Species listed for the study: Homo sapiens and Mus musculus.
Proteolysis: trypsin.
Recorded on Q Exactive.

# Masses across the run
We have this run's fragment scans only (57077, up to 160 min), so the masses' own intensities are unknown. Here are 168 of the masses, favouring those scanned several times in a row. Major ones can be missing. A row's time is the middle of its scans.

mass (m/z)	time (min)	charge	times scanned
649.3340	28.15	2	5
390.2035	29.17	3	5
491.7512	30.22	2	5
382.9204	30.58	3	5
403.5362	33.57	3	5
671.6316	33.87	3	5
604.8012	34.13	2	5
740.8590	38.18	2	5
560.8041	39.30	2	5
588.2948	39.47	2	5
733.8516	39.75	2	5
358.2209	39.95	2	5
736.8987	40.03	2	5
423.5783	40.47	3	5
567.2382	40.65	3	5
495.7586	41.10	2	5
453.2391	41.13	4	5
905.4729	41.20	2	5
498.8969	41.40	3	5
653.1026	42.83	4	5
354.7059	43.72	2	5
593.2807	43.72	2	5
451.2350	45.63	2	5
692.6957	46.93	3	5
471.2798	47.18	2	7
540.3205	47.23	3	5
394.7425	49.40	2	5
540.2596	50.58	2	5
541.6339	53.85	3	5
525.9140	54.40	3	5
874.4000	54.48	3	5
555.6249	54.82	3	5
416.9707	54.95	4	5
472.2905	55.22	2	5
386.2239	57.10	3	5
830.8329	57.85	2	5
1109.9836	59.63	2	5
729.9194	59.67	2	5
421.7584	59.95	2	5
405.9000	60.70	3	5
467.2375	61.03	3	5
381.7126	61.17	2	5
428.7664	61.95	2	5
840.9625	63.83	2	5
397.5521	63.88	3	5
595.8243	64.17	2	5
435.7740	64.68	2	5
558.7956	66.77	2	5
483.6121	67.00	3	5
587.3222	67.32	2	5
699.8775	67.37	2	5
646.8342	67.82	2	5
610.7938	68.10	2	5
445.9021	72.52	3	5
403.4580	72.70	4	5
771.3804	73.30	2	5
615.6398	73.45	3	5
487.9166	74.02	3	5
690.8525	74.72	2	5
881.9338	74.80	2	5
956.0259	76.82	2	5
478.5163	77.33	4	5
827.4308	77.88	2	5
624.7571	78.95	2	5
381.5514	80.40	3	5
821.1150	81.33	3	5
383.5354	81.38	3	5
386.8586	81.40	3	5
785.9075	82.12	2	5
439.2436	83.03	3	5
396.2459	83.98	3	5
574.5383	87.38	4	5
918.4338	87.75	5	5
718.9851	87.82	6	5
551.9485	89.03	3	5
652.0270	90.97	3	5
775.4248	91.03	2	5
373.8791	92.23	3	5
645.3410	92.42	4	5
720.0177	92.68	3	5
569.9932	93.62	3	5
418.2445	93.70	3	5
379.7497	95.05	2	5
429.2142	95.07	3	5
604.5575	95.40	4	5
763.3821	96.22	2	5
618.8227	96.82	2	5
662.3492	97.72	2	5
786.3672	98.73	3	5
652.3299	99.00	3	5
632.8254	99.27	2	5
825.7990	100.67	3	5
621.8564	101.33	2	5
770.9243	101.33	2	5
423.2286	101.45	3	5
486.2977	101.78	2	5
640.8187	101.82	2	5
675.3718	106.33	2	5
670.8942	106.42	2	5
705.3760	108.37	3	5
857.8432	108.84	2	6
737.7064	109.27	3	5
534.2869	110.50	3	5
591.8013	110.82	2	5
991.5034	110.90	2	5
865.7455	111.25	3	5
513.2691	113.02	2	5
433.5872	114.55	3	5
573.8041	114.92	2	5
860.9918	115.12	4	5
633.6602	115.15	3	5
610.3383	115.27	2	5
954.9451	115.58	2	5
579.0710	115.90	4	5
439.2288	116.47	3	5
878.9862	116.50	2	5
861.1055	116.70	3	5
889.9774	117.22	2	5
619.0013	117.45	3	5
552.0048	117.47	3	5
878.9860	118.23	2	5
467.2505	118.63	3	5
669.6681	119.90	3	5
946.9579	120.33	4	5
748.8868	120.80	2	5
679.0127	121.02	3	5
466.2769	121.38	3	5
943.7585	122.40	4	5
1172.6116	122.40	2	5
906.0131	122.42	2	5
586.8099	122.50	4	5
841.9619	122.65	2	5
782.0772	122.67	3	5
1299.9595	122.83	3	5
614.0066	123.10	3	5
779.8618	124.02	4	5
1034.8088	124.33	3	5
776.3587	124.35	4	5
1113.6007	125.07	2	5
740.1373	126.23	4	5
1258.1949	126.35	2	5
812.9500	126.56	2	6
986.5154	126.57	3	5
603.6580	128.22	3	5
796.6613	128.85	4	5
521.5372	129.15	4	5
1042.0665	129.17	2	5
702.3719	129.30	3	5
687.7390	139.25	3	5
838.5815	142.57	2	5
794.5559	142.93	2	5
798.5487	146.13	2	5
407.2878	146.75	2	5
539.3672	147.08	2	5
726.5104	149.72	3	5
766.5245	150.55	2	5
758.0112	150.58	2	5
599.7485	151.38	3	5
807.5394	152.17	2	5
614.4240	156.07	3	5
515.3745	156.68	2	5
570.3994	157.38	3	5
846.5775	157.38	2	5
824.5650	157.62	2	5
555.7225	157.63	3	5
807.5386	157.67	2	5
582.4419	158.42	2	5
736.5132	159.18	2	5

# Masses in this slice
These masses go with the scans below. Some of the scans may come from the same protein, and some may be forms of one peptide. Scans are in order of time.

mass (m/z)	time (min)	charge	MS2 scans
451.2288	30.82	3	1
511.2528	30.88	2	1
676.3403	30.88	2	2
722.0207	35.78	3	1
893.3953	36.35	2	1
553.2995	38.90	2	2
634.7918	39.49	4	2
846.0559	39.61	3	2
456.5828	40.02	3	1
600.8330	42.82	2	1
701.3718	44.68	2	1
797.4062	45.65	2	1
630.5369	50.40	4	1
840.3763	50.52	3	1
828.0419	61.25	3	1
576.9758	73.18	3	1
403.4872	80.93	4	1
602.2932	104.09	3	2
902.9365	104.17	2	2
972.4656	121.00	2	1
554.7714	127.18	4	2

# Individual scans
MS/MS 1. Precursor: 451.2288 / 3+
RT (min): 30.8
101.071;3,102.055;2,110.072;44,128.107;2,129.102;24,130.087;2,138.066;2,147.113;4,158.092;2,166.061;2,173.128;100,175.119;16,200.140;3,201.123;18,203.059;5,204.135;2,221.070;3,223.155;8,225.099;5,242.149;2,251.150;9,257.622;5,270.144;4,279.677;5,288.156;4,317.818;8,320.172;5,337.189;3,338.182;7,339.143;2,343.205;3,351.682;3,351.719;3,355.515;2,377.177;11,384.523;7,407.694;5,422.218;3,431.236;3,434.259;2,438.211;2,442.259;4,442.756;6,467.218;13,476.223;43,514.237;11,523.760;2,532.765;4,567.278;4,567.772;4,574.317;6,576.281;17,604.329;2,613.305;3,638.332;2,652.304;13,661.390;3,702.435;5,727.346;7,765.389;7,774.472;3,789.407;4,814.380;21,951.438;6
Marked peaks: 173.128 (a2) | 110.072 (immonium H) | 476.223 (y8^2) | 814.380 (y7) | 201.123 (b2) | 576.281 (y10^2) | 175.119 (y1) | 467.218 (y8-H2O^2) | 377.177 (y3) | 514.237 (y4) | 251.150 (IH internal) | 223.155 (IH-CO internal) | 727.346 (y6) | 338.182 (SIH internal) | 384.523 (y10^3) | 951.438 (y8) | 407.694 (y7^2) | 257.622 (y4^2) | 320.172 (SIH-H2O internal) | 225.099 (HS internal) | 270.144 (b3-H2O) | 532.765 (y9^2) | 288.156 (b3) | 567.278 (y10-H2O^2) | 567.772 (y10-NH3^2) | 613.305 (y5) | 422.218 (y11^3) | 438.211 (HSNV internal) | 339.143 (HSN internal) | 523.760 (y9-H2O^2) | 158.092 (y1-NH3) | 355.515 (y9^3)
Interpretation: SLSIHSNVHSDR (near certain, 99%)
From: Centrosome-associated protein 350 (CEP350, Q5VT06)

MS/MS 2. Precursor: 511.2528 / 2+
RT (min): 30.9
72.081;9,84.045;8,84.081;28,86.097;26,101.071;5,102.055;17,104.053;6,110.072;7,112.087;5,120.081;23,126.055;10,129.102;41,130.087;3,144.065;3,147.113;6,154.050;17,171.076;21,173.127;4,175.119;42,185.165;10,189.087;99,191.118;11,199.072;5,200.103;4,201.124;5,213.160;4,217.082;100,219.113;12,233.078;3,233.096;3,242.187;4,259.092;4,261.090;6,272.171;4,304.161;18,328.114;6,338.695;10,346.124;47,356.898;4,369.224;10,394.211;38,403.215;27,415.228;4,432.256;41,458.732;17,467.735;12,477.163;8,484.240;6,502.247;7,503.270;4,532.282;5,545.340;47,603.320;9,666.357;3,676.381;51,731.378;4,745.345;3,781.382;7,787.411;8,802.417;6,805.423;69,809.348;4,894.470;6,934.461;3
Marked peaks: 217.082 (b2) | 189.087 (a2) | 805.423 (y6) | 676.381 (y5) | 545.340 (y4) | 346.124 (b3) | 175.119 (y1) | 432.256 (y3) | 394.211 (y6-H2O^2) | 84.081 (immonium K-NH3) | 403.215 (y6^2) | 86.097 (immonium L/I) | 304.161 (y2) | 458.732 (y7-H2O^2) | 102.055 (immonium E) | 467.735 (y7^2) | 338.695 (y5^2) | 787.411 (y6-H2O) | 477.163 (b4) | 84.045 (immonium E-H2O) | 502.247 (prec-H2O^2) | 261.090 (EM internal) | 104.053 (immonium M) | 328.114 (b3-H2O) | 112.087 (immonium R-NH3) | 199.072 (b2-H2O) | 242.187 (LK internal) | 259.092 (EE internal) | 415.228 (y3-NH3) | 233.096 (EM-CO internal) | 934.461 (y7)
Interpretation: SEEMLKER (near certain, 99%)
From: Centrosome-associated protein 350 (CEP350, Q5VT06)

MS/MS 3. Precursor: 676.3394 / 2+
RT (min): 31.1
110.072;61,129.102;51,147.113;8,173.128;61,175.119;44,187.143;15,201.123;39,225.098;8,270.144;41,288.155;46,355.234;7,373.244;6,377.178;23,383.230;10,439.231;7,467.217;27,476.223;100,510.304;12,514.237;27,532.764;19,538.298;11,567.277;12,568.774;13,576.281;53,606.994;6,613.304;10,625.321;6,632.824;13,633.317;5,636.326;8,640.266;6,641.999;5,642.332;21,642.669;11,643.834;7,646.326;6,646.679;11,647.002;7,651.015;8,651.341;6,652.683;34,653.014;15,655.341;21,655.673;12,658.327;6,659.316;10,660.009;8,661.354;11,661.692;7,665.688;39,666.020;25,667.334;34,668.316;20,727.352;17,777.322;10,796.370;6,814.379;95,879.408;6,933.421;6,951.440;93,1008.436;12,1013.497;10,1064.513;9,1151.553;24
The same neutral mass as scan 1, in a different charge state and at about the same time. The peaks in common include that scan's y4, y5, y6, y7, y8, y8^2, y9^2 and y10^2.
Marked peaks: 476.223 (y8^2) | 814.379 (y7) | 951.440 (y8) | 173.128 (a2) | 110.072 (immonium H) | 576.281 (y10^2) | 288.155 (b3) | 175.119 (y1) | 270.144 (b3-H2O) | 201.123 (b2) | 667.334 (prec-H2O^2) | 514.237 (y4) | 467.217 (y8-H2O^2) | 1151.553 (y10) | 377.178 (y3) | 532.764 (y9^2) | 727.352 (y6) | 632.824 (y11^2) | 510.304 (a5) | 567.277 (y10-H2O^2) | 538.298 (b5) | 383.230 (b4-H2O) | 613.304 (y5) | 1064.513 (y9) | 225.098 (HS internal) | 933.421 (y8-H2O) | 796.370 (y7-H2O)
Interpretation: SLSIHSNVHSDR (near certain, 99%)
From: Centrosome-associated protein 350 (CEP350, Q5VT06)

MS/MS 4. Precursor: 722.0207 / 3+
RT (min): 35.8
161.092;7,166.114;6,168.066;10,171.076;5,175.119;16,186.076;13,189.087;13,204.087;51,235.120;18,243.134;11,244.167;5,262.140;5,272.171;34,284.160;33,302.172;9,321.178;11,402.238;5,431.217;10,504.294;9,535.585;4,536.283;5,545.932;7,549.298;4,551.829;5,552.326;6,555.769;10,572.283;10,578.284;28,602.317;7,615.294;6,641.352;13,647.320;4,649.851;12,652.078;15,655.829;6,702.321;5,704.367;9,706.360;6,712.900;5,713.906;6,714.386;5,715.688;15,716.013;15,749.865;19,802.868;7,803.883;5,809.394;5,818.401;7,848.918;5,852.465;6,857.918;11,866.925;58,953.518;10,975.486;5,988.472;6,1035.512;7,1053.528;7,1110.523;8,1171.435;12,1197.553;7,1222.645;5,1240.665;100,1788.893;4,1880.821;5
Marked peaks: 866.925 (y15^2) | 284.160 (b3-H2O) | 749.865 (y13^2) | 716.013 (prec-NH3^3) | 715.688 (prec-H2O^3) | 641.352 (y5) | 189.087 (b2) | 857.918 (y15-H2O^2) | 321.178 (y5^2) | 431.217 (b4) | 555.769 (y9^2) | 504.294 (y4) | 302.172 (b3) | 1110.523 (y9) | 818.401 (y14^2) | 1053.528 (b10) | 1197.553 (y10) | 161.092 (a2) | 1035.512 (b10-H2O) | 655.829 (y11^2) | 706.360 (y12^2) | 171.076 (b2-H2O) | 809.394 (y14-H2O^2) | 536.283 (PHSTL internal) | 647.320 (b6-H2O)
Interpretation: STLEPHSTLSPQEDHSNRK with an M+1 precursor (near certain, 99%)
From: Centrosome-associated protein 350 (CEP350, Q5VT06)

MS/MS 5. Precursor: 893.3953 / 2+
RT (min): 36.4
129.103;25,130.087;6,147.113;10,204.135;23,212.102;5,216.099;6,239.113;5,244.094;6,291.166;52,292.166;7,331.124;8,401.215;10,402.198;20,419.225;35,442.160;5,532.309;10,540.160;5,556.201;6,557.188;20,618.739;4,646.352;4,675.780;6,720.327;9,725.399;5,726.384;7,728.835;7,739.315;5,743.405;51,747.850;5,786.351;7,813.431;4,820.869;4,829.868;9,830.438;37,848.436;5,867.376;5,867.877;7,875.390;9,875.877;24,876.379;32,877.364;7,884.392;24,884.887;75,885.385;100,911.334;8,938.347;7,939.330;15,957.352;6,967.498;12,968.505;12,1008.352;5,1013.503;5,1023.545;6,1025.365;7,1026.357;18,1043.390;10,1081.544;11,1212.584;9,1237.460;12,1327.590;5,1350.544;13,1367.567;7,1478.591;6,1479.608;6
Marked peaks: 885.385 (prec-NH3^2 isotope) | 884.887 (prec-NH3^2) | 291.166 (y3) | 743.405 (y7) | 830.438 (y8) | 419.225 (y4) | 129.103 (y1-H2O) | 884.392 (prec-H2O^2) | 204.135 (y2) | 557.188 (b5-NH3) | 402.198 (y4-NH3) | 1026.357 (b9-NH3) | 939.330 (b8-NH3) | 1350.544 (b12-NH3) | 968.505 (y9 isotope) | 1237.460 (b11-NH3) | 967.498 (y9) | 1081.544 (y10) | 401.215 (y4-H2O) | 1043.390 (b9) | 147.113 (y1) | 532.309 (y5) | 1212.584 (y11) | 331.124 (b3) | 938.347 (b8-H2O) | 726.384 (y7-NH3) | 1367.567 (b12) | 216.099 (b2) | 130.087 (y1-NH3) | 244.094 (DQ internal) | 556.201 (b5-H2O) | 1478.591 (b13-NH3) | 725.399 (y7-H2O) | 739.315 (b13-H2O^2) | 212.102 (PN internal) | 442.160 (b4-NH3) | 646.352 (y6) | 618.739 (b11-H2O^2)
Interpretation: QSDQDMNHSPNIQSGK (near certain, 99%)
From: Centrosome-associated protein 350 (CEP350, Q5VT06)

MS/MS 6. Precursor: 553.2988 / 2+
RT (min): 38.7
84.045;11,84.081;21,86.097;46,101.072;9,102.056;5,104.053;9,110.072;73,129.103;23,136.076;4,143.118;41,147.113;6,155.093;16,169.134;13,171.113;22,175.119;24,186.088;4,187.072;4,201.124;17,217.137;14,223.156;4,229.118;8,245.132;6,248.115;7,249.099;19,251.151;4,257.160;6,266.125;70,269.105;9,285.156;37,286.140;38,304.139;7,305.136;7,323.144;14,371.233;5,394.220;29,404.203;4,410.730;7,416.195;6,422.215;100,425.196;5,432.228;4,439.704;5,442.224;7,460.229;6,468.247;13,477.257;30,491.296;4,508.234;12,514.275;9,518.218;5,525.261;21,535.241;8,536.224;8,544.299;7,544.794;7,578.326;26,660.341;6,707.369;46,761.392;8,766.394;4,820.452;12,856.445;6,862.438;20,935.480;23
Marked peaks: 86.097 (immonium L/I) | 707.369 (y6) | 143.118 (a2) | 286.140 (b3) | 578.326 (y5) | 175.119 (y1) | 935.480 (y8) | 171.113 (b2) | 84.081 (immonium K-NH3) | 468.247 (y8^2) | 820.452 (y7) | 84.045 (immonium E-H2O) | 410.730 (y7^2) | 102.056 (immonium E) | 491.296 (y4)
Interpretation: GLDIESTSKR (near certain, 99%)
From: Centrosome-associated protein 350 (CEP350, Q5VT06)

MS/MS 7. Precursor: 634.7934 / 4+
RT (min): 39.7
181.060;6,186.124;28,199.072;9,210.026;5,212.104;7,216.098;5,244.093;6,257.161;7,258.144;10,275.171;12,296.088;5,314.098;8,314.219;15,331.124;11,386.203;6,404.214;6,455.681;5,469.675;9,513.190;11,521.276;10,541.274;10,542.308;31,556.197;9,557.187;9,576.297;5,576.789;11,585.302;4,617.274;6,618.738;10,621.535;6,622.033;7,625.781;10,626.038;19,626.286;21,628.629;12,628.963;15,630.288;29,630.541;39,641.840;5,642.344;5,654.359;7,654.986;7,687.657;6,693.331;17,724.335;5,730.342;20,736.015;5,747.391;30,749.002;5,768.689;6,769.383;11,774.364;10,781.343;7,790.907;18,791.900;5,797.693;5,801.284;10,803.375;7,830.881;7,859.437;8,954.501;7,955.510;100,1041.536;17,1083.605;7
Compared with scan 5, the neutral mass is about 750.37 Da heavier. Shared peaks include scan 5's b2 and b3. Shifted by that mass: that scan's y2 to 954.501 (y8 here), y3 to 1041.536 (y9 here).
Marked peaks: 630.541 (prec-NH3^4) | 747.391 (y13^2) | 630.288 (prec-H2O^4) | 186.124 (GK internal) | 790.907 (y14^2) | 693.331 (y18^3) | 1041.536 (y9) | 275.171 (y2) | 769.383 (y6) | 513.190 (b9-H2O^2) | 331.124 (b3) | 576.789 (y10-NH3^2) | 801.284 (b7-H2O) | 541.274 (y4) | 258.144 (y2-NH3) | 521.276 (y9^2) | 774.364 (y20^3) | 618.738 (b11-H2O^2) | 469.675 (b8-H2O^2) | 199.072 (b2-NH3) | 556.197 (b5-H2O) | 557.187 (b5-NH3) | 859.437 (y15^2) | 314.098 (b3-NH3) | 654.359 (y5) | 257.161 (y2-H2O) | 212.104 (PN internal) | 803.375 (y21^3) | 954.501 (y8) | 654.986 (y17^3) | 244.093 (DQ internal) | 386.203 (y3-H2O) | 404.214 (y3) | 642.344 (y11^2 isotope) | 641.840 (y11^2) | 576.297 (y10-H2O^2) | 736.015 (y19^3) | 216.098 (b2) | 585.302 (y10^2)
Interpretation: QSDQDMNHSPNIQSGKDIHEQK (near certain, 99%)
From: Centrosome-associated protein 350 (CEP350, Q5VT06)

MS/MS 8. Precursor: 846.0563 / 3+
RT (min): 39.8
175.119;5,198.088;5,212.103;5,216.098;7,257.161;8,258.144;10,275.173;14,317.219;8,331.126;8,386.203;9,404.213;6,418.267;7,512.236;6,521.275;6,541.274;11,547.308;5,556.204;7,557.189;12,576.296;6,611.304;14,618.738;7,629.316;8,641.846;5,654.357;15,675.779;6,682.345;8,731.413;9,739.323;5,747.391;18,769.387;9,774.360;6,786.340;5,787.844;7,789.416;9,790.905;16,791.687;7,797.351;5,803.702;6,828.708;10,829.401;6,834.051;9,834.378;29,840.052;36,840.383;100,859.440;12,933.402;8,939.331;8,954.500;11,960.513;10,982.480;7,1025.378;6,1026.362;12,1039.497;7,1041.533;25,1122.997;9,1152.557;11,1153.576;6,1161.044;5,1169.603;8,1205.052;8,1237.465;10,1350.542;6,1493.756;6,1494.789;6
Same neutral mass as scan 7, in a different charge state and at about the same time. Recurring here: that scan's y8, y9, y9^2, y11^2, y13^2, y14^2, y15^2 and y20^3.
Marked peaks: 840.383 (prec-NH3^3) | 840.052 (prec-H2O^3) | 1041.533 (y9) | 747.391 (y13^2) | 790.905 (y14^2) | 654.357 (y5) | 275.173 (y2) | 859.440 (y15^2) | 1026.362 (b9-NH3) | 557.189 (b5-NH3) | 541.274 (y4) | 1152.557 (y10-NH3) | 954.500 (y8) | 258.144 (y2-NH3) | 1237.465 (b11-NH3) | 769.387 (y6) | 1122.997 (b20-NH3^2) | 386.203 (y3-H2O) | 933.402 (b17-NH3^2) | 257.161 (y2-H2O) | 939.331 (b8-NH3) | 1169.603 (y10) | 331.126 (b3) | 618.738 (b11-H2O^2) | 1039.497 (y18^2) | 216.098 (b2) | 556.204 (b5-H2O) | 1493.756 (y13) | 774.360 (y20^3) | 675.779 (b12-NH3^2) | 1350.542 (b12-NH3) | 404.213 (y3) | 521.275 (y9^2) | 1025.378 (b9-H2O) | 576.296 (y10-H2O^2) | 1161.044 (y20^2) | 641.846 (y11^2) | 739.323 (b13-H2O^2) | 212.103 (PN internal) | 198.088 (b2-H2O)
Interpretation: QSDQDMNHSPNIQSGKDIHEQK (near certain, 99%)
From: Centrosome-associated protein 350 (CEP350, Q5VT06)

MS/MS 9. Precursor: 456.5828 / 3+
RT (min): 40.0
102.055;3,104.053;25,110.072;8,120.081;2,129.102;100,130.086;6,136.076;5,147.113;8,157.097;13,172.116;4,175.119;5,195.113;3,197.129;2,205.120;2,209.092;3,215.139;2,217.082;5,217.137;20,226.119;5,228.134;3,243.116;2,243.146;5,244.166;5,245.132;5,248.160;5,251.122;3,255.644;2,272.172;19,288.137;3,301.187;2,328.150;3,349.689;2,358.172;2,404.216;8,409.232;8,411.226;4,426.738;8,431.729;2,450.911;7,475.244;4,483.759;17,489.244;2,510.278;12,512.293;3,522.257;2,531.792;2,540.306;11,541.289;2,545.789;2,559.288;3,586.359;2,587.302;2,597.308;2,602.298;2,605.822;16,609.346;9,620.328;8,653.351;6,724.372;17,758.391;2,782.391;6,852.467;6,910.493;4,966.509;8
Marked peaks: 129.102 (y1-H2O) | 147.113 (y1) | 620.328 (y10^2) | 450.911 (prec-NH3^3) | 130.086 (y1-NH3) | 782.391 (y6) | 653.351 (y5) | 136.076 (immonium Y) | 248.160 (y2) | 411.226 (y3) | 910.493 (y7) | 102.055 (immonium E) | 512.293 (y8^2) | 328.150 (b3-NH3) | 522.257 (y4-H2O) | 586.359 (b5) | 349.689 (b6-NH3^2)
Interpretation: KSEIKEIEYTK (very likely, 90%)
From: Centrosome-associated protein 350 (CEP350, Q5VT06)
Likely co-fragmented peptide: GVMINKDVTHPR, 3+, precursor 456.25. Ions: 157.097 (b2) | 175.119 (y1) | 272.172 (y2) | 288.137 (b3) | 409.232 (y3) | 510.278 (y4) | 609.346 (y5) | 724.372 (y6) | 758.391 (b7) | 852.467 (y7) | 966.509 (y8)

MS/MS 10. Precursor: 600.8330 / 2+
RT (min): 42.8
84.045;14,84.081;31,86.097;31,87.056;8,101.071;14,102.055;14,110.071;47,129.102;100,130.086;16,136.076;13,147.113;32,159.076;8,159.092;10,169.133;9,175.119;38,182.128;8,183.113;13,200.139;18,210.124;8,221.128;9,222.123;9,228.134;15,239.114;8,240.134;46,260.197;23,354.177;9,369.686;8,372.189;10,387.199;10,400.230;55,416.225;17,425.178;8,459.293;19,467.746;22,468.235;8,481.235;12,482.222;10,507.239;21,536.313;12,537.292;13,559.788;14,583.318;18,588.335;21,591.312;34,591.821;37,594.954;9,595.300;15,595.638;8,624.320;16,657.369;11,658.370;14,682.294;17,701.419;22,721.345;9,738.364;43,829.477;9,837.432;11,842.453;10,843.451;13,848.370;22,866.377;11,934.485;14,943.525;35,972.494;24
Marked peaks: 129.102 (y1-H2O) | 240.134 (b2-H2O) | 943.525 (y8) | 147.113 (y1) | 84.081 (immonium K-NH3) | 86.097 (immonium L/I) | 260.197 (y2) | 701.419 (y6) | 588.335 (y5) | 459.293 (y4) | 130.086 (y1-NH3) | 84.045 (immonium E-H2O) | 101.071 (immonium Q) | 102.055 (a1) | 536.313 (y9^2) | 372.189 (b3) | 829.477 (y7) | 354.177 (b3-H2O) | 87.056 (immonium N)
Interpretation: EKNQLEAQLK (near certain, 99%)
From: Centrosome-associated protein 350 (CEP350, Q5VT06)
Likely co-fragmented peptide: WATHGEPSPVNSHPQR, 3+, precursor 600.62. Ions: 175.119 (y1) | 400.230 (y3) | 537.292 (y4) | 624.320 (y5) | 682.294 (b6) | 738.364 (y6) | 837.432 (y7) | 866.377 (b8) | 934.485 (y8)

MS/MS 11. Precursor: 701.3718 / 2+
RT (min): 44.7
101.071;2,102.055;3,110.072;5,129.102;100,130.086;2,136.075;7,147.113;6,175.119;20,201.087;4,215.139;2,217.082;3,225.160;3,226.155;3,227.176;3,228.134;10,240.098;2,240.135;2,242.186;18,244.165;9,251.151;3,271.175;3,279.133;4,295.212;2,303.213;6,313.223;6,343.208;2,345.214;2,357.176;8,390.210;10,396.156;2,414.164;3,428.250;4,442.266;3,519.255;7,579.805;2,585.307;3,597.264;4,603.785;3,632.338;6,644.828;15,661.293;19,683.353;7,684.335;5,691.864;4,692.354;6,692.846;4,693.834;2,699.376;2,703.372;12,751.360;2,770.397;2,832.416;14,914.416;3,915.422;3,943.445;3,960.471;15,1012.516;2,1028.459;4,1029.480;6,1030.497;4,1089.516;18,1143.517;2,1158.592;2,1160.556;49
Marked peaks: 1160.556 (y10) | 175.119 (y1) | 242.186 (b2) | 1089.516 (y9) | 960.471 (y8) | 644.828 (y11^2) | 832.416 (y7) | 703.372 (y6) | 390.210 (y3) | 519.255 (y4) | 632.338 (y5) | 313.223 (b3) | 201.087 (AE internal) | 943.445 (y8-NH3) | 225.160 (b2-NH3) | 442.266 (b4) | 102.055 (immonium E) | 217.082 (ES internal) | 295.212 (b3-H2O) | 101.071 (immonium Q) | 770.397 (b7) | 1143.517 (y10-NH3)
Interpretation: LKAEQEALESQR (near certain, 99%)
From: Centrosome-associated protein 350 (CEP350, Q5VT06)

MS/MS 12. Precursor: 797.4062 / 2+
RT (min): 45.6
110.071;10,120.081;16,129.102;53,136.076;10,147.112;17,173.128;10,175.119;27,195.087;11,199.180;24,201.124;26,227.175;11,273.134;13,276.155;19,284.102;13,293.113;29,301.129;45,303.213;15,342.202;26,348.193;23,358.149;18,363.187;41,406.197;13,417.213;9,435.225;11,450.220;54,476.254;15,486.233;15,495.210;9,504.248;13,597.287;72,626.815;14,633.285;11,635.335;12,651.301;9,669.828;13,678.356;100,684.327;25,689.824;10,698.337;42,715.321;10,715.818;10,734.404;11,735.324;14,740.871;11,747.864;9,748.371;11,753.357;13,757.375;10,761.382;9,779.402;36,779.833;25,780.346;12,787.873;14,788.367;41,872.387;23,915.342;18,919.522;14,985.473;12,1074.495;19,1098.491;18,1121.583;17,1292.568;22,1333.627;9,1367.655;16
Marked peaks: 129.102 (y1-H2O) | 342.202 (b3) | 684.327 (y13^2) | 199.180 (a2) | 1121.583 (y11) | 147.112 (y1) | 1367.655 (y13) | 919.522 (y9) | 626.815 (y12^2) | 635.335 (y6) | 734.404 (y7) | 227.175 (b2) | 740.871 (y14^2) | 651.301 (b13-H2O^2)
Interpretation: ILDMSDGKVGESSKK (very likely, 90%)
From: Centrosome-associated protein 350 (CEP350, Q5VT06)
Likely co-fragmented peptide: YHGHSMSDPGVSYR, 2+, precursor 796.85. Ions: 175.119 (y1) | 301.129 (b2) | 358.149 (b3) | 495.210 (b4) | 678.356 (y6) | 915.342 (b8) | 1098.491 (y10) | 1292.568 (y12)

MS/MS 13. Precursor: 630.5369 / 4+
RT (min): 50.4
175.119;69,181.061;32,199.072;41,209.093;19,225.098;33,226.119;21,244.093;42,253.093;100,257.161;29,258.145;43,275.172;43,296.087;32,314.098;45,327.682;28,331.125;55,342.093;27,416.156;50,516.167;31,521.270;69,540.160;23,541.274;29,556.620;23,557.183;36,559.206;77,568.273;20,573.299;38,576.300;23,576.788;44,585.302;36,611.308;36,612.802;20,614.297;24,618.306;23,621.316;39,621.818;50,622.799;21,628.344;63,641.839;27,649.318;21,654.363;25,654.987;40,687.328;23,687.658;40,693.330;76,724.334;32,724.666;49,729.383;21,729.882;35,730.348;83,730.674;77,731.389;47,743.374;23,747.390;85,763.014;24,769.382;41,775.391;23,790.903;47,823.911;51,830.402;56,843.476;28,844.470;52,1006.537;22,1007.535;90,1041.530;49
Relative to scan 7, the neutral mass is about 17.03 Da lighter. Recurring here: scan 7's y9, y9^2, y10^2, y11^2, y13^2, y14^2, y17^3 and y18^3. Shifted by that mass: scan 7's b2 to 199.072, b3 to 314.098.
Marked peaks: 747.390 (y13^2) | 693.330 (y18^3) | 521.270 (y9^2) | 331.125 (SDQ internal) | 1041.530 (y9) | 790.903 (y14^2) | 314.098 (b3) | 576.788 (y10-NH3^2) | 258.145 (y2-NH3) | 275.172 (y2) | 769.382 (y6) | 199.072 (b2) | 654.987 (y17^3) | 573.299 (y15^3) | 557.183 (b5) | 585.302 (y10^2) | 611.308 (y16^3) | 181.061 (b2-H2O) | 296.087 (b3-H2O) | 541.274 (y4) | 257.161 (y2-H2O) | 327.682 (y5^2) | 641.839 (y11^2) | 654.363 (y5) | 576.300 (y10-H2O^2) | 540.160 (b5-NH3)
Interpretation: [Gln->pyro-Glu]-QSDQDMNHSPNIQSGKDIHEQK (near certain, 99%)
From: Centrosome-associated protein 350 (CEP350, Q5VT06)

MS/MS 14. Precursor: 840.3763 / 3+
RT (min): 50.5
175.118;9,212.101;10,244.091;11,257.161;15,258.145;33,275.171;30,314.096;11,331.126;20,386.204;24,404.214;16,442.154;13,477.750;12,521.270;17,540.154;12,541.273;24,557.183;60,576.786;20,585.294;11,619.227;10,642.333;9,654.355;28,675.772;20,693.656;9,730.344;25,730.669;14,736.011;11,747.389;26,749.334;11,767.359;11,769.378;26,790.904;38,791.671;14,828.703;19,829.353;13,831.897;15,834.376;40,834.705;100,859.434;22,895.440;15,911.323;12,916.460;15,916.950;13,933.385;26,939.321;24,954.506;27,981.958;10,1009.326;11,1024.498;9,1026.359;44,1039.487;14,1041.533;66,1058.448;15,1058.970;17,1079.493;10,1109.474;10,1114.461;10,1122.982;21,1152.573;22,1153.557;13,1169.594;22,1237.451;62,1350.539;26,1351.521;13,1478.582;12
The same neutral mass as scan 13, in a different charge state and at about the same time. Shared peaks include that scan's y4, y5, y6, y9, y9^2, y10^2, y13^2 and y14^2.
Marked peaks: 834.705 (prec-NH3^3) | 1041.533 (y9) | 1237.451 (b11) | 557.183 (b5) | 1026.359 (b9) | 834.376 (prec-H2O^3) | 790.904 (y14^2) | 258.145 (y2-NH3) | 275.171 (y2) | 654.355 (y5) | 954.506 (y8) | 747.389 (y13^2) | 933.385 (b17^2) | 1350.539 (b12) | 769.378 (y6) | 386.204 (y3-H2O) | 541.273 (y4) | 939.321 (b8) | 859.434 (y15^2) | 1152.573 (y10-NH3) | 1169.594 (y10) | 1122.982 (b20^2) | 675.772 (b12^2) | 331.126 (SDQ internal) | 576.786 (y10-NH3^2) | 521.270 (y9^2) | 404.214 (y3) | 1058.448 (b19^2) | 257.161 (y2-H2O) | 916.460 (y16^2) | 1039.487 (y18^2) | 442.154 (b4) | 540.154 (b5-NH3) | 477.750 (y8^2) | 1478.582 (b13) | 244.091 (DQ internal) | 585.294 (y10^2) | 1009.326 (b9-NH3) | 736.011 (y19^3) | 314.096 (b3) | 1114.461 (b20-NH3^2) | 212.101 (PN internal) | 619.227 (b11^2) | 1024.498 (y9-NH3)
Interpretation: [Gln->pyro-Glu]-QSDQDMNHSPNIQSGKDIHEQK (near certain, 99%)
From: Centrosome-associated protein 350 (CEP350, Q5VT06)

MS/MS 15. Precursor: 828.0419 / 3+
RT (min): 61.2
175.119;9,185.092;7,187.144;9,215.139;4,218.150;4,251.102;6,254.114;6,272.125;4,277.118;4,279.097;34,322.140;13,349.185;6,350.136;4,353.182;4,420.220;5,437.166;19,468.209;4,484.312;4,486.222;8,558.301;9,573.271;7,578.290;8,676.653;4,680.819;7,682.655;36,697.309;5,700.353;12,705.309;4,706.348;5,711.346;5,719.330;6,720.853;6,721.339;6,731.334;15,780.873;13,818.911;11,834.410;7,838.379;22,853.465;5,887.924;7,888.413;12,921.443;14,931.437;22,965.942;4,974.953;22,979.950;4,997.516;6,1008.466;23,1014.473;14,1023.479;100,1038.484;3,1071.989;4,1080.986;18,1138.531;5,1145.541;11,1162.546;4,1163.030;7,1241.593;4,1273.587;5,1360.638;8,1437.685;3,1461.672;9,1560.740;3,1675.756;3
Marked peaks: 1023.479 (y21^2) | 279.097 (YD internal) | 1008.466 (y11) | 931.437 (y19^2) | 838.379 (y17^2) | 974.953 (y20^2) | 437.166 (b4) | 1080.986 (y22^2) | 731.334 (y15^2) | 921.443 (y10) | 1014.473 (y21-H2O^2) | 780.873 (y16^2) | 322.140 (b3) | 1145.541 (y12) | 175.119 (y1) | 1461.672 (y15) | 1360.638 (y14) | 578.290 (y6) | 486.222 (PSSVD internal) | 887.924 (y18^2) | 185.092 (PS internal) | 573.271 (y12^2) | 834.410 (y9) | 680.819 (y14^2) | 251.102 (YD-CO internal) | 349.185 (y3) | 254.114 (PSS-H2O internal) | 1273.587 (y13) | 420.220 (y4) | 706.348 (y7) | 965.942 (y20-H2O^2) | 350.136 (AYD internal) | 1071.989 (y22-H2O^2) | 272.125 (PSS internal) | 1675.756 (y17) | 1560.740 (y16)
Interpretation: SAYDPSSVDVTSQHSSGAQSAASSR (near certain, 99%)
From: Centrosome-associated protein 350 (CEP350, Q5VT06)

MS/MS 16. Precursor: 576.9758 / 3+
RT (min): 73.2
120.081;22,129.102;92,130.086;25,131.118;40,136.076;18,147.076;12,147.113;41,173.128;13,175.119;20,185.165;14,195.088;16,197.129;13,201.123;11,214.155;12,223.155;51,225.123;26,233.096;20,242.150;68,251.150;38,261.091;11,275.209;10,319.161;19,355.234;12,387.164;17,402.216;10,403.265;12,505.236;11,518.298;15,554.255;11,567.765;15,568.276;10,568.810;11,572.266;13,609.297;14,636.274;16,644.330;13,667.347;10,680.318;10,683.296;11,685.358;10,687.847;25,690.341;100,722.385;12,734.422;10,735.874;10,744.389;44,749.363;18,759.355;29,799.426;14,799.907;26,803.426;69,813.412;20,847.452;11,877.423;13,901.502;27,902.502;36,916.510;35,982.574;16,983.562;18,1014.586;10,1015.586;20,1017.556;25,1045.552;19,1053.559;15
Marked peaks: 690.341 (y6) | 129.102 (y1-H2O) | 803.426 (y7) | 242.150 (b2) | 744.389 (y13^2) | 147.113 (y1) | 916.510 (y8) | 799.907 (y14-NH3^2) | 225.123 (b2-NH3) | 687.847 (y12^2) | 130.086 (y1-NH3) | 813.412 (b7) | 1045.552 (y9) | 518.298 (y4) | 173.128 (LS-CO internal) | 644.330 (y11^2) | 355.234 (b3) | 403.265 (y3) | 214.155 (a2) | 201.123 (LS internal) | 402.216 (y7^2) | 275.209 (y2) | 735.874 (y13-NH3^2) | 667.347 (b6-NH3)
Interpretation: IQLSNQELLGDDQKK (near certain, 99%)
From: Centrosome-associated protein 350 (CEP350, Q5VT06)

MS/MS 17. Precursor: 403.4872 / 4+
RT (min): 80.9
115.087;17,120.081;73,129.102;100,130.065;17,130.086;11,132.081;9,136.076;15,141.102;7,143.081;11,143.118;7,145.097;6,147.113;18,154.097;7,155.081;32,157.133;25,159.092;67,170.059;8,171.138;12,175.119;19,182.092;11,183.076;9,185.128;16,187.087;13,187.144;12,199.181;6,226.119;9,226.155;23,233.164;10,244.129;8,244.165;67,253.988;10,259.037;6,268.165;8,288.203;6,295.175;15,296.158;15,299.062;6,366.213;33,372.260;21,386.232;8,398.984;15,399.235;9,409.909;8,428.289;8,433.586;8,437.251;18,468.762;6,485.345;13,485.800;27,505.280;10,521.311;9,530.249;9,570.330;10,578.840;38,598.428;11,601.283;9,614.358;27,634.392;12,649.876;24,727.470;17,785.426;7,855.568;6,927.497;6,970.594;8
Marked peaks: 129.102 (y1-H2O) | 159.092 (immonium W) | 244.165 (y2) | 578.840 (y9^2) | 366.213 (b4-H2O) | 485.800 (y8^2) | 614.358 (y10^2) | 157.133 (AL-CO internal) | 649.876 (y11^2) | 226.155 (y2-H2O) | 372.260 (y3) | 437.251 (b5-H2O) | 147.113 (y1) | 727.470 (y6) | 115.087 (AA-CO internal) | 185.128 (AL internal) | 295.175 (b3-H2O) | 398.984 (prec-H2O^4) | 296.158 (b3-NH3) | 485.345 (y4) | 598.428 (y5) | 182.092 (b2-H2O) | 130.086 (y1-NH3) | 143.081 (AA internal) | 570.330 (y9-NH3^2) | 399.235 (prec-H2O^4 isotope) | 183.076 (b2-NH3) | 409.909 (y10^3) | 386.232 (y9^3) | 244.129 (DK internal) | 428.289 (y7^2) | 433.586 (y11^3) | 970.594 (y8) | 855.568 (y7)
Interpretation: QALAAWDKELIKPK (near certain, 99%)
From: Centrosome-associated protein 350 (CEP350, Q5VT06)

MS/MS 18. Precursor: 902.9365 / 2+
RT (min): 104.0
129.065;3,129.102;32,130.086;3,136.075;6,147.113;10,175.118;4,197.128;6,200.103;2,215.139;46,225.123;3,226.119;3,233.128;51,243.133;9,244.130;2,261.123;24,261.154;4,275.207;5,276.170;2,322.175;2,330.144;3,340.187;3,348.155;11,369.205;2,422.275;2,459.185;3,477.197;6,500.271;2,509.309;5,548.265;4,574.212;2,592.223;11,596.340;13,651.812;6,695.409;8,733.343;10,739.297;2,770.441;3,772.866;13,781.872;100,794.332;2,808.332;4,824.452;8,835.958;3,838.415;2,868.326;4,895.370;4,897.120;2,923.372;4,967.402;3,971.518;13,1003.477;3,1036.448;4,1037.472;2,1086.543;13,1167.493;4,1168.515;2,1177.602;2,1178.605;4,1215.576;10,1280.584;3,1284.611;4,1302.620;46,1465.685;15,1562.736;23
Marked peaks: 781.872 (y13^2) | 233.128 (PY-CO internal) | 1302.620 (y11) | 215.139 (a2) | 129.102 (y1-H2O) | 261.123 (PY internal) | 1562.736 (y13) | 1465.685 (y12) | 596.340 (y5) | 1086.543 (y9) | 772.866 (y13-H2O^2) | 971.518 (y8) | 348.155 (PYS internal) | 592.223 (PYSED internal) | 147.113 (y1) | 733.343 (y12^2) | 1215.576 (y10) | 243.133 (b2) | 824.452 (y7) | 695.409 (y6) | 477.197 (PYSE internal) | 651.812 (y11^2) | 136.075 (immonium Y) | 275.207 (y2) | 509.309 (y4) | 1284.611 (y11-H2O) | 130.086 (y1-NH3) | 225.123 (b2-H2O) | 330.144 (PYS-H2O internal) | 340.187 (b3) | 739.297 (PYSEDF internal) | 422.275 (y3) | 838.415 (y14^2) | 276.170 (FK internal) | 322.175 (b3-H2O)
Interpretation: EIPYSEDFEVSSFKK (near certain, 99%)
From: Centrosome-associated protein 350 (CEP350, Q5VT06)

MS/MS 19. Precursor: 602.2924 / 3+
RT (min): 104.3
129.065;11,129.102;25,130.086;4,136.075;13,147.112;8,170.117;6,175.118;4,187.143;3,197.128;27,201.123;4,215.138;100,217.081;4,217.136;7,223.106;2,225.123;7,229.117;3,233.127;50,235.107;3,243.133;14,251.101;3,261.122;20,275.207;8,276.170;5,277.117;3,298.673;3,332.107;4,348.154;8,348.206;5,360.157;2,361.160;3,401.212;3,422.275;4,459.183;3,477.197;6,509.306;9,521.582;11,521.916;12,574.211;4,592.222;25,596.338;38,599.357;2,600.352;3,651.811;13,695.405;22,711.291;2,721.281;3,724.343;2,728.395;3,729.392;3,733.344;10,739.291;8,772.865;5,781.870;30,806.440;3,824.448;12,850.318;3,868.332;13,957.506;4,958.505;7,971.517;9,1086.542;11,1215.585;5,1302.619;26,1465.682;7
The same neutral mass as scan 18, at another charge and at about the same time. Recurring here: scan 18's y8, y9, y10, y11, y11^2, y12, y12^2 and y13^2.
Marked peaks: 215.138 (a2) | 233.127 (PY-CO internal) | 596.338 (y5) | 781.870 (y13^2) | 1302.619 (y11) | 129.102 (y1-H2O) | 592.222 (PYSED internal) | 695.405 (y6) | 261.122 (PY internal) | 243.133 (b2) | 651.811 (y11^2) | 136.075 (immonium Y) | 521.916 (y13^3 isotope) | 824.448 (y7) | 521.582 (y13^3) | 1086.542 (y9) | 733.344 (y12^2) | 971.517 (y8) | 509.306 (y4) | 739.291 (PYSEDF internal) | 147.112 (y1) | 275.207 (y2) | 348.154 (PYS internal) | 1465.682 (y12) | 225.123 (b2-H2O) | 477.197 (PYSE internal) | 1215.585 (y10) | 276.170 (FK internal) | 772.865 (y13-H2O^2) | 348.206 (y6^2) | 130.086 (y1-NH3) | 422.275 (y3) | 201.123 (EV-CO internal) | 332.107 (SED internal) | 217.081 (SE internal) | 277.117 (FE internal) | 251.101 (YS internal) | 298.673 (y5^2) | 806.440 (y7-H2O) | 229.117 (EV internal) | 235.107 (SF internal) | 223.106 (YS-CO internal) | 724.343 (y12-H2O^2)
Interpretation: EIPYSEDFEVSSFKK (near certain, 99%)
From: Centrosome-associated protein 350 (CEP350, Q5VT06)

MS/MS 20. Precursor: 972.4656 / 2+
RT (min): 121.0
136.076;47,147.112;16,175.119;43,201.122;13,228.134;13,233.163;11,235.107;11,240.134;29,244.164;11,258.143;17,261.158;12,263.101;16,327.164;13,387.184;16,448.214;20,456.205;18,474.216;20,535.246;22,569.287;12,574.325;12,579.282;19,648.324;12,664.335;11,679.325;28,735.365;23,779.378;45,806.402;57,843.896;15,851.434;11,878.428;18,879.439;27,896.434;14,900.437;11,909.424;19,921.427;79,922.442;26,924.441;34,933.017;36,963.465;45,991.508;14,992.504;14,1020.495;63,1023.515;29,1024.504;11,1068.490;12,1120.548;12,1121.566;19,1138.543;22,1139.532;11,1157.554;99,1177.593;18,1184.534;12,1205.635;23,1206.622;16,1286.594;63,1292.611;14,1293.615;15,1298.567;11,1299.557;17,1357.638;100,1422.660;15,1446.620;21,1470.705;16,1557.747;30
Marked peaks: 1357.638 (y13) | 1157.554 (y11) | 921.427 (y9) | 1020.495 (y10) | 1286.594 (y12) | 806.402 (y8) | 779.378 (y15^2) | 963.465 (prec-H2O^2) | 175.119 (y1) | 924.441 (b9) | 1557.747 (y15) | 240.134 (b3-H2O) | 1023.515 (b10) | 679.325 (y13^2) | 735.365 (y7) | 535.246 (y5) | 1138.543 (b11) | 448.214 (y4) | 474.216 (b5) | 579.282 (y11^2) | 456.205 (b5-H2O) | 258.143 (b3) | 1470.705 (y14) | 387.184 (b4) | 843.896 (y16^2) | 201.122 (SL internal) | 1120.548 (b11-H2O) | 648.324 (y6) | 569.287 (b6-H2O) | 900.437 (y17^2) | 1139.532 (y11-H2O)
Interpretation: GSLESIAEHVDASLSGSER (near certain, 99%)
From: Centrosome-associated protein 350 (CEP350, Q5VT06)

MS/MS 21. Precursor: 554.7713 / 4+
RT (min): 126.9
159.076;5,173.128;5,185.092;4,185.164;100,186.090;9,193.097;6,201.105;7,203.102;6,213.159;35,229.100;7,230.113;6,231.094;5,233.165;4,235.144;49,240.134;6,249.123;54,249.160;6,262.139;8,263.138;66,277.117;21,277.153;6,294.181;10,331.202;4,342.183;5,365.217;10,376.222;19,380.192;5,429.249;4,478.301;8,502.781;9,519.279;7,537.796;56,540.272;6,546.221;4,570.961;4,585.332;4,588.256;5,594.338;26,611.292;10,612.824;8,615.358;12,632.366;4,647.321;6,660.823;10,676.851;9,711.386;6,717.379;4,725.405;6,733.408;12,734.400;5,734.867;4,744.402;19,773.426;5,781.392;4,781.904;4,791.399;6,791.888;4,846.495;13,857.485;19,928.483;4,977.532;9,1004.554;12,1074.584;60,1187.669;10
Marked peaks: 249.123 (a2) | 277.117 (b2) | 744.402 (y7) | 857.485 (y8) | 1004.554 (y9) | 502.781 (y9^2) | 676.851 (y12^2) | 429.249 (y8^2)
Interpretation: FETLEEDANYFLQMIGAPK (very likely, 90%)
From: Carbohydrate sulfotransferase 9 (CHST9, Q7L1S5)

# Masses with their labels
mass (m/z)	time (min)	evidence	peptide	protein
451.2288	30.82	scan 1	SLSIHSNVHSDR	CEP350
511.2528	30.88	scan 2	SEEMLKER	CEP350
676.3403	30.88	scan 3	SLSIHSNVHSDR	CEP350
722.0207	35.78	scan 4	STLEPHSTLSPQEDHSNRK with an M+1 precursor	CEP350
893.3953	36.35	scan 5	QSDQDMNHSPNIQSGK	CEP350
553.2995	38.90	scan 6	GLDIESTSKR	CEP350
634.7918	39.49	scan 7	QSDQDMNHSPNIQSGKDIHEQK	CEP350
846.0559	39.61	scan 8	QSDQDMNHSPNIQSGKDIHEQK	CEP350
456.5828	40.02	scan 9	KSEIKEIEYTK	CEP350
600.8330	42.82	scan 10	EKNQLEAQLK	CEP350
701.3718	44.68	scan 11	LKAEQEALESQR	CEP350
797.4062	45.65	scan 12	ILDMSDGKVGESSKK	CEP350
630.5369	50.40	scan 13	[Gln->pyro-Glu]-QSDQDMNHSPNIQSGKDIHEQK	CEP350
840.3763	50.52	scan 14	[Gln->pyro-Glu]-QSDQDMNHSPNIQSGKDIHEQK	CEP350
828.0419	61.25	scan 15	SAYDPSSVDVTSQHSSGAQSAASSR	CEP350
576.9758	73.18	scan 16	IQLSNQELLGDDQKK	CEP350
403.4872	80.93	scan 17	QALAAWDKELIKPK	CEP350
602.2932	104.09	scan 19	EIPYSEDFEVSSFKK	CEP350
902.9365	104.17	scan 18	EIPYSEDFEVSSFKK	CEP350
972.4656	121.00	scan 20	GSLESIAEHVDASLSGSER	CEP350
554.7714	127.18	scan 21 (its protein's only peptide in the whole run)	FETLEEDANYFLQMIGAPK	CHST9 (rests on one peptide)

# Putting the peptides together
- Scans 1, 2, 3, 4, 5, 6, 7, 8, 9, 10, 11, 12, 13, 14, 15, 16, 17, 18, 19 and 20: 15 peptides of Centrosome-associated protein 350 (CEP350, Q5VT06). These scans cover residues 1124-1167, 1385-1396, 1895-1908, 2160-2178, 2241-2265, 2325-2354, 2372-2386, 2443-2454, 2726-2735, 2781-2795 and 2960-2969 of its 3117 residues.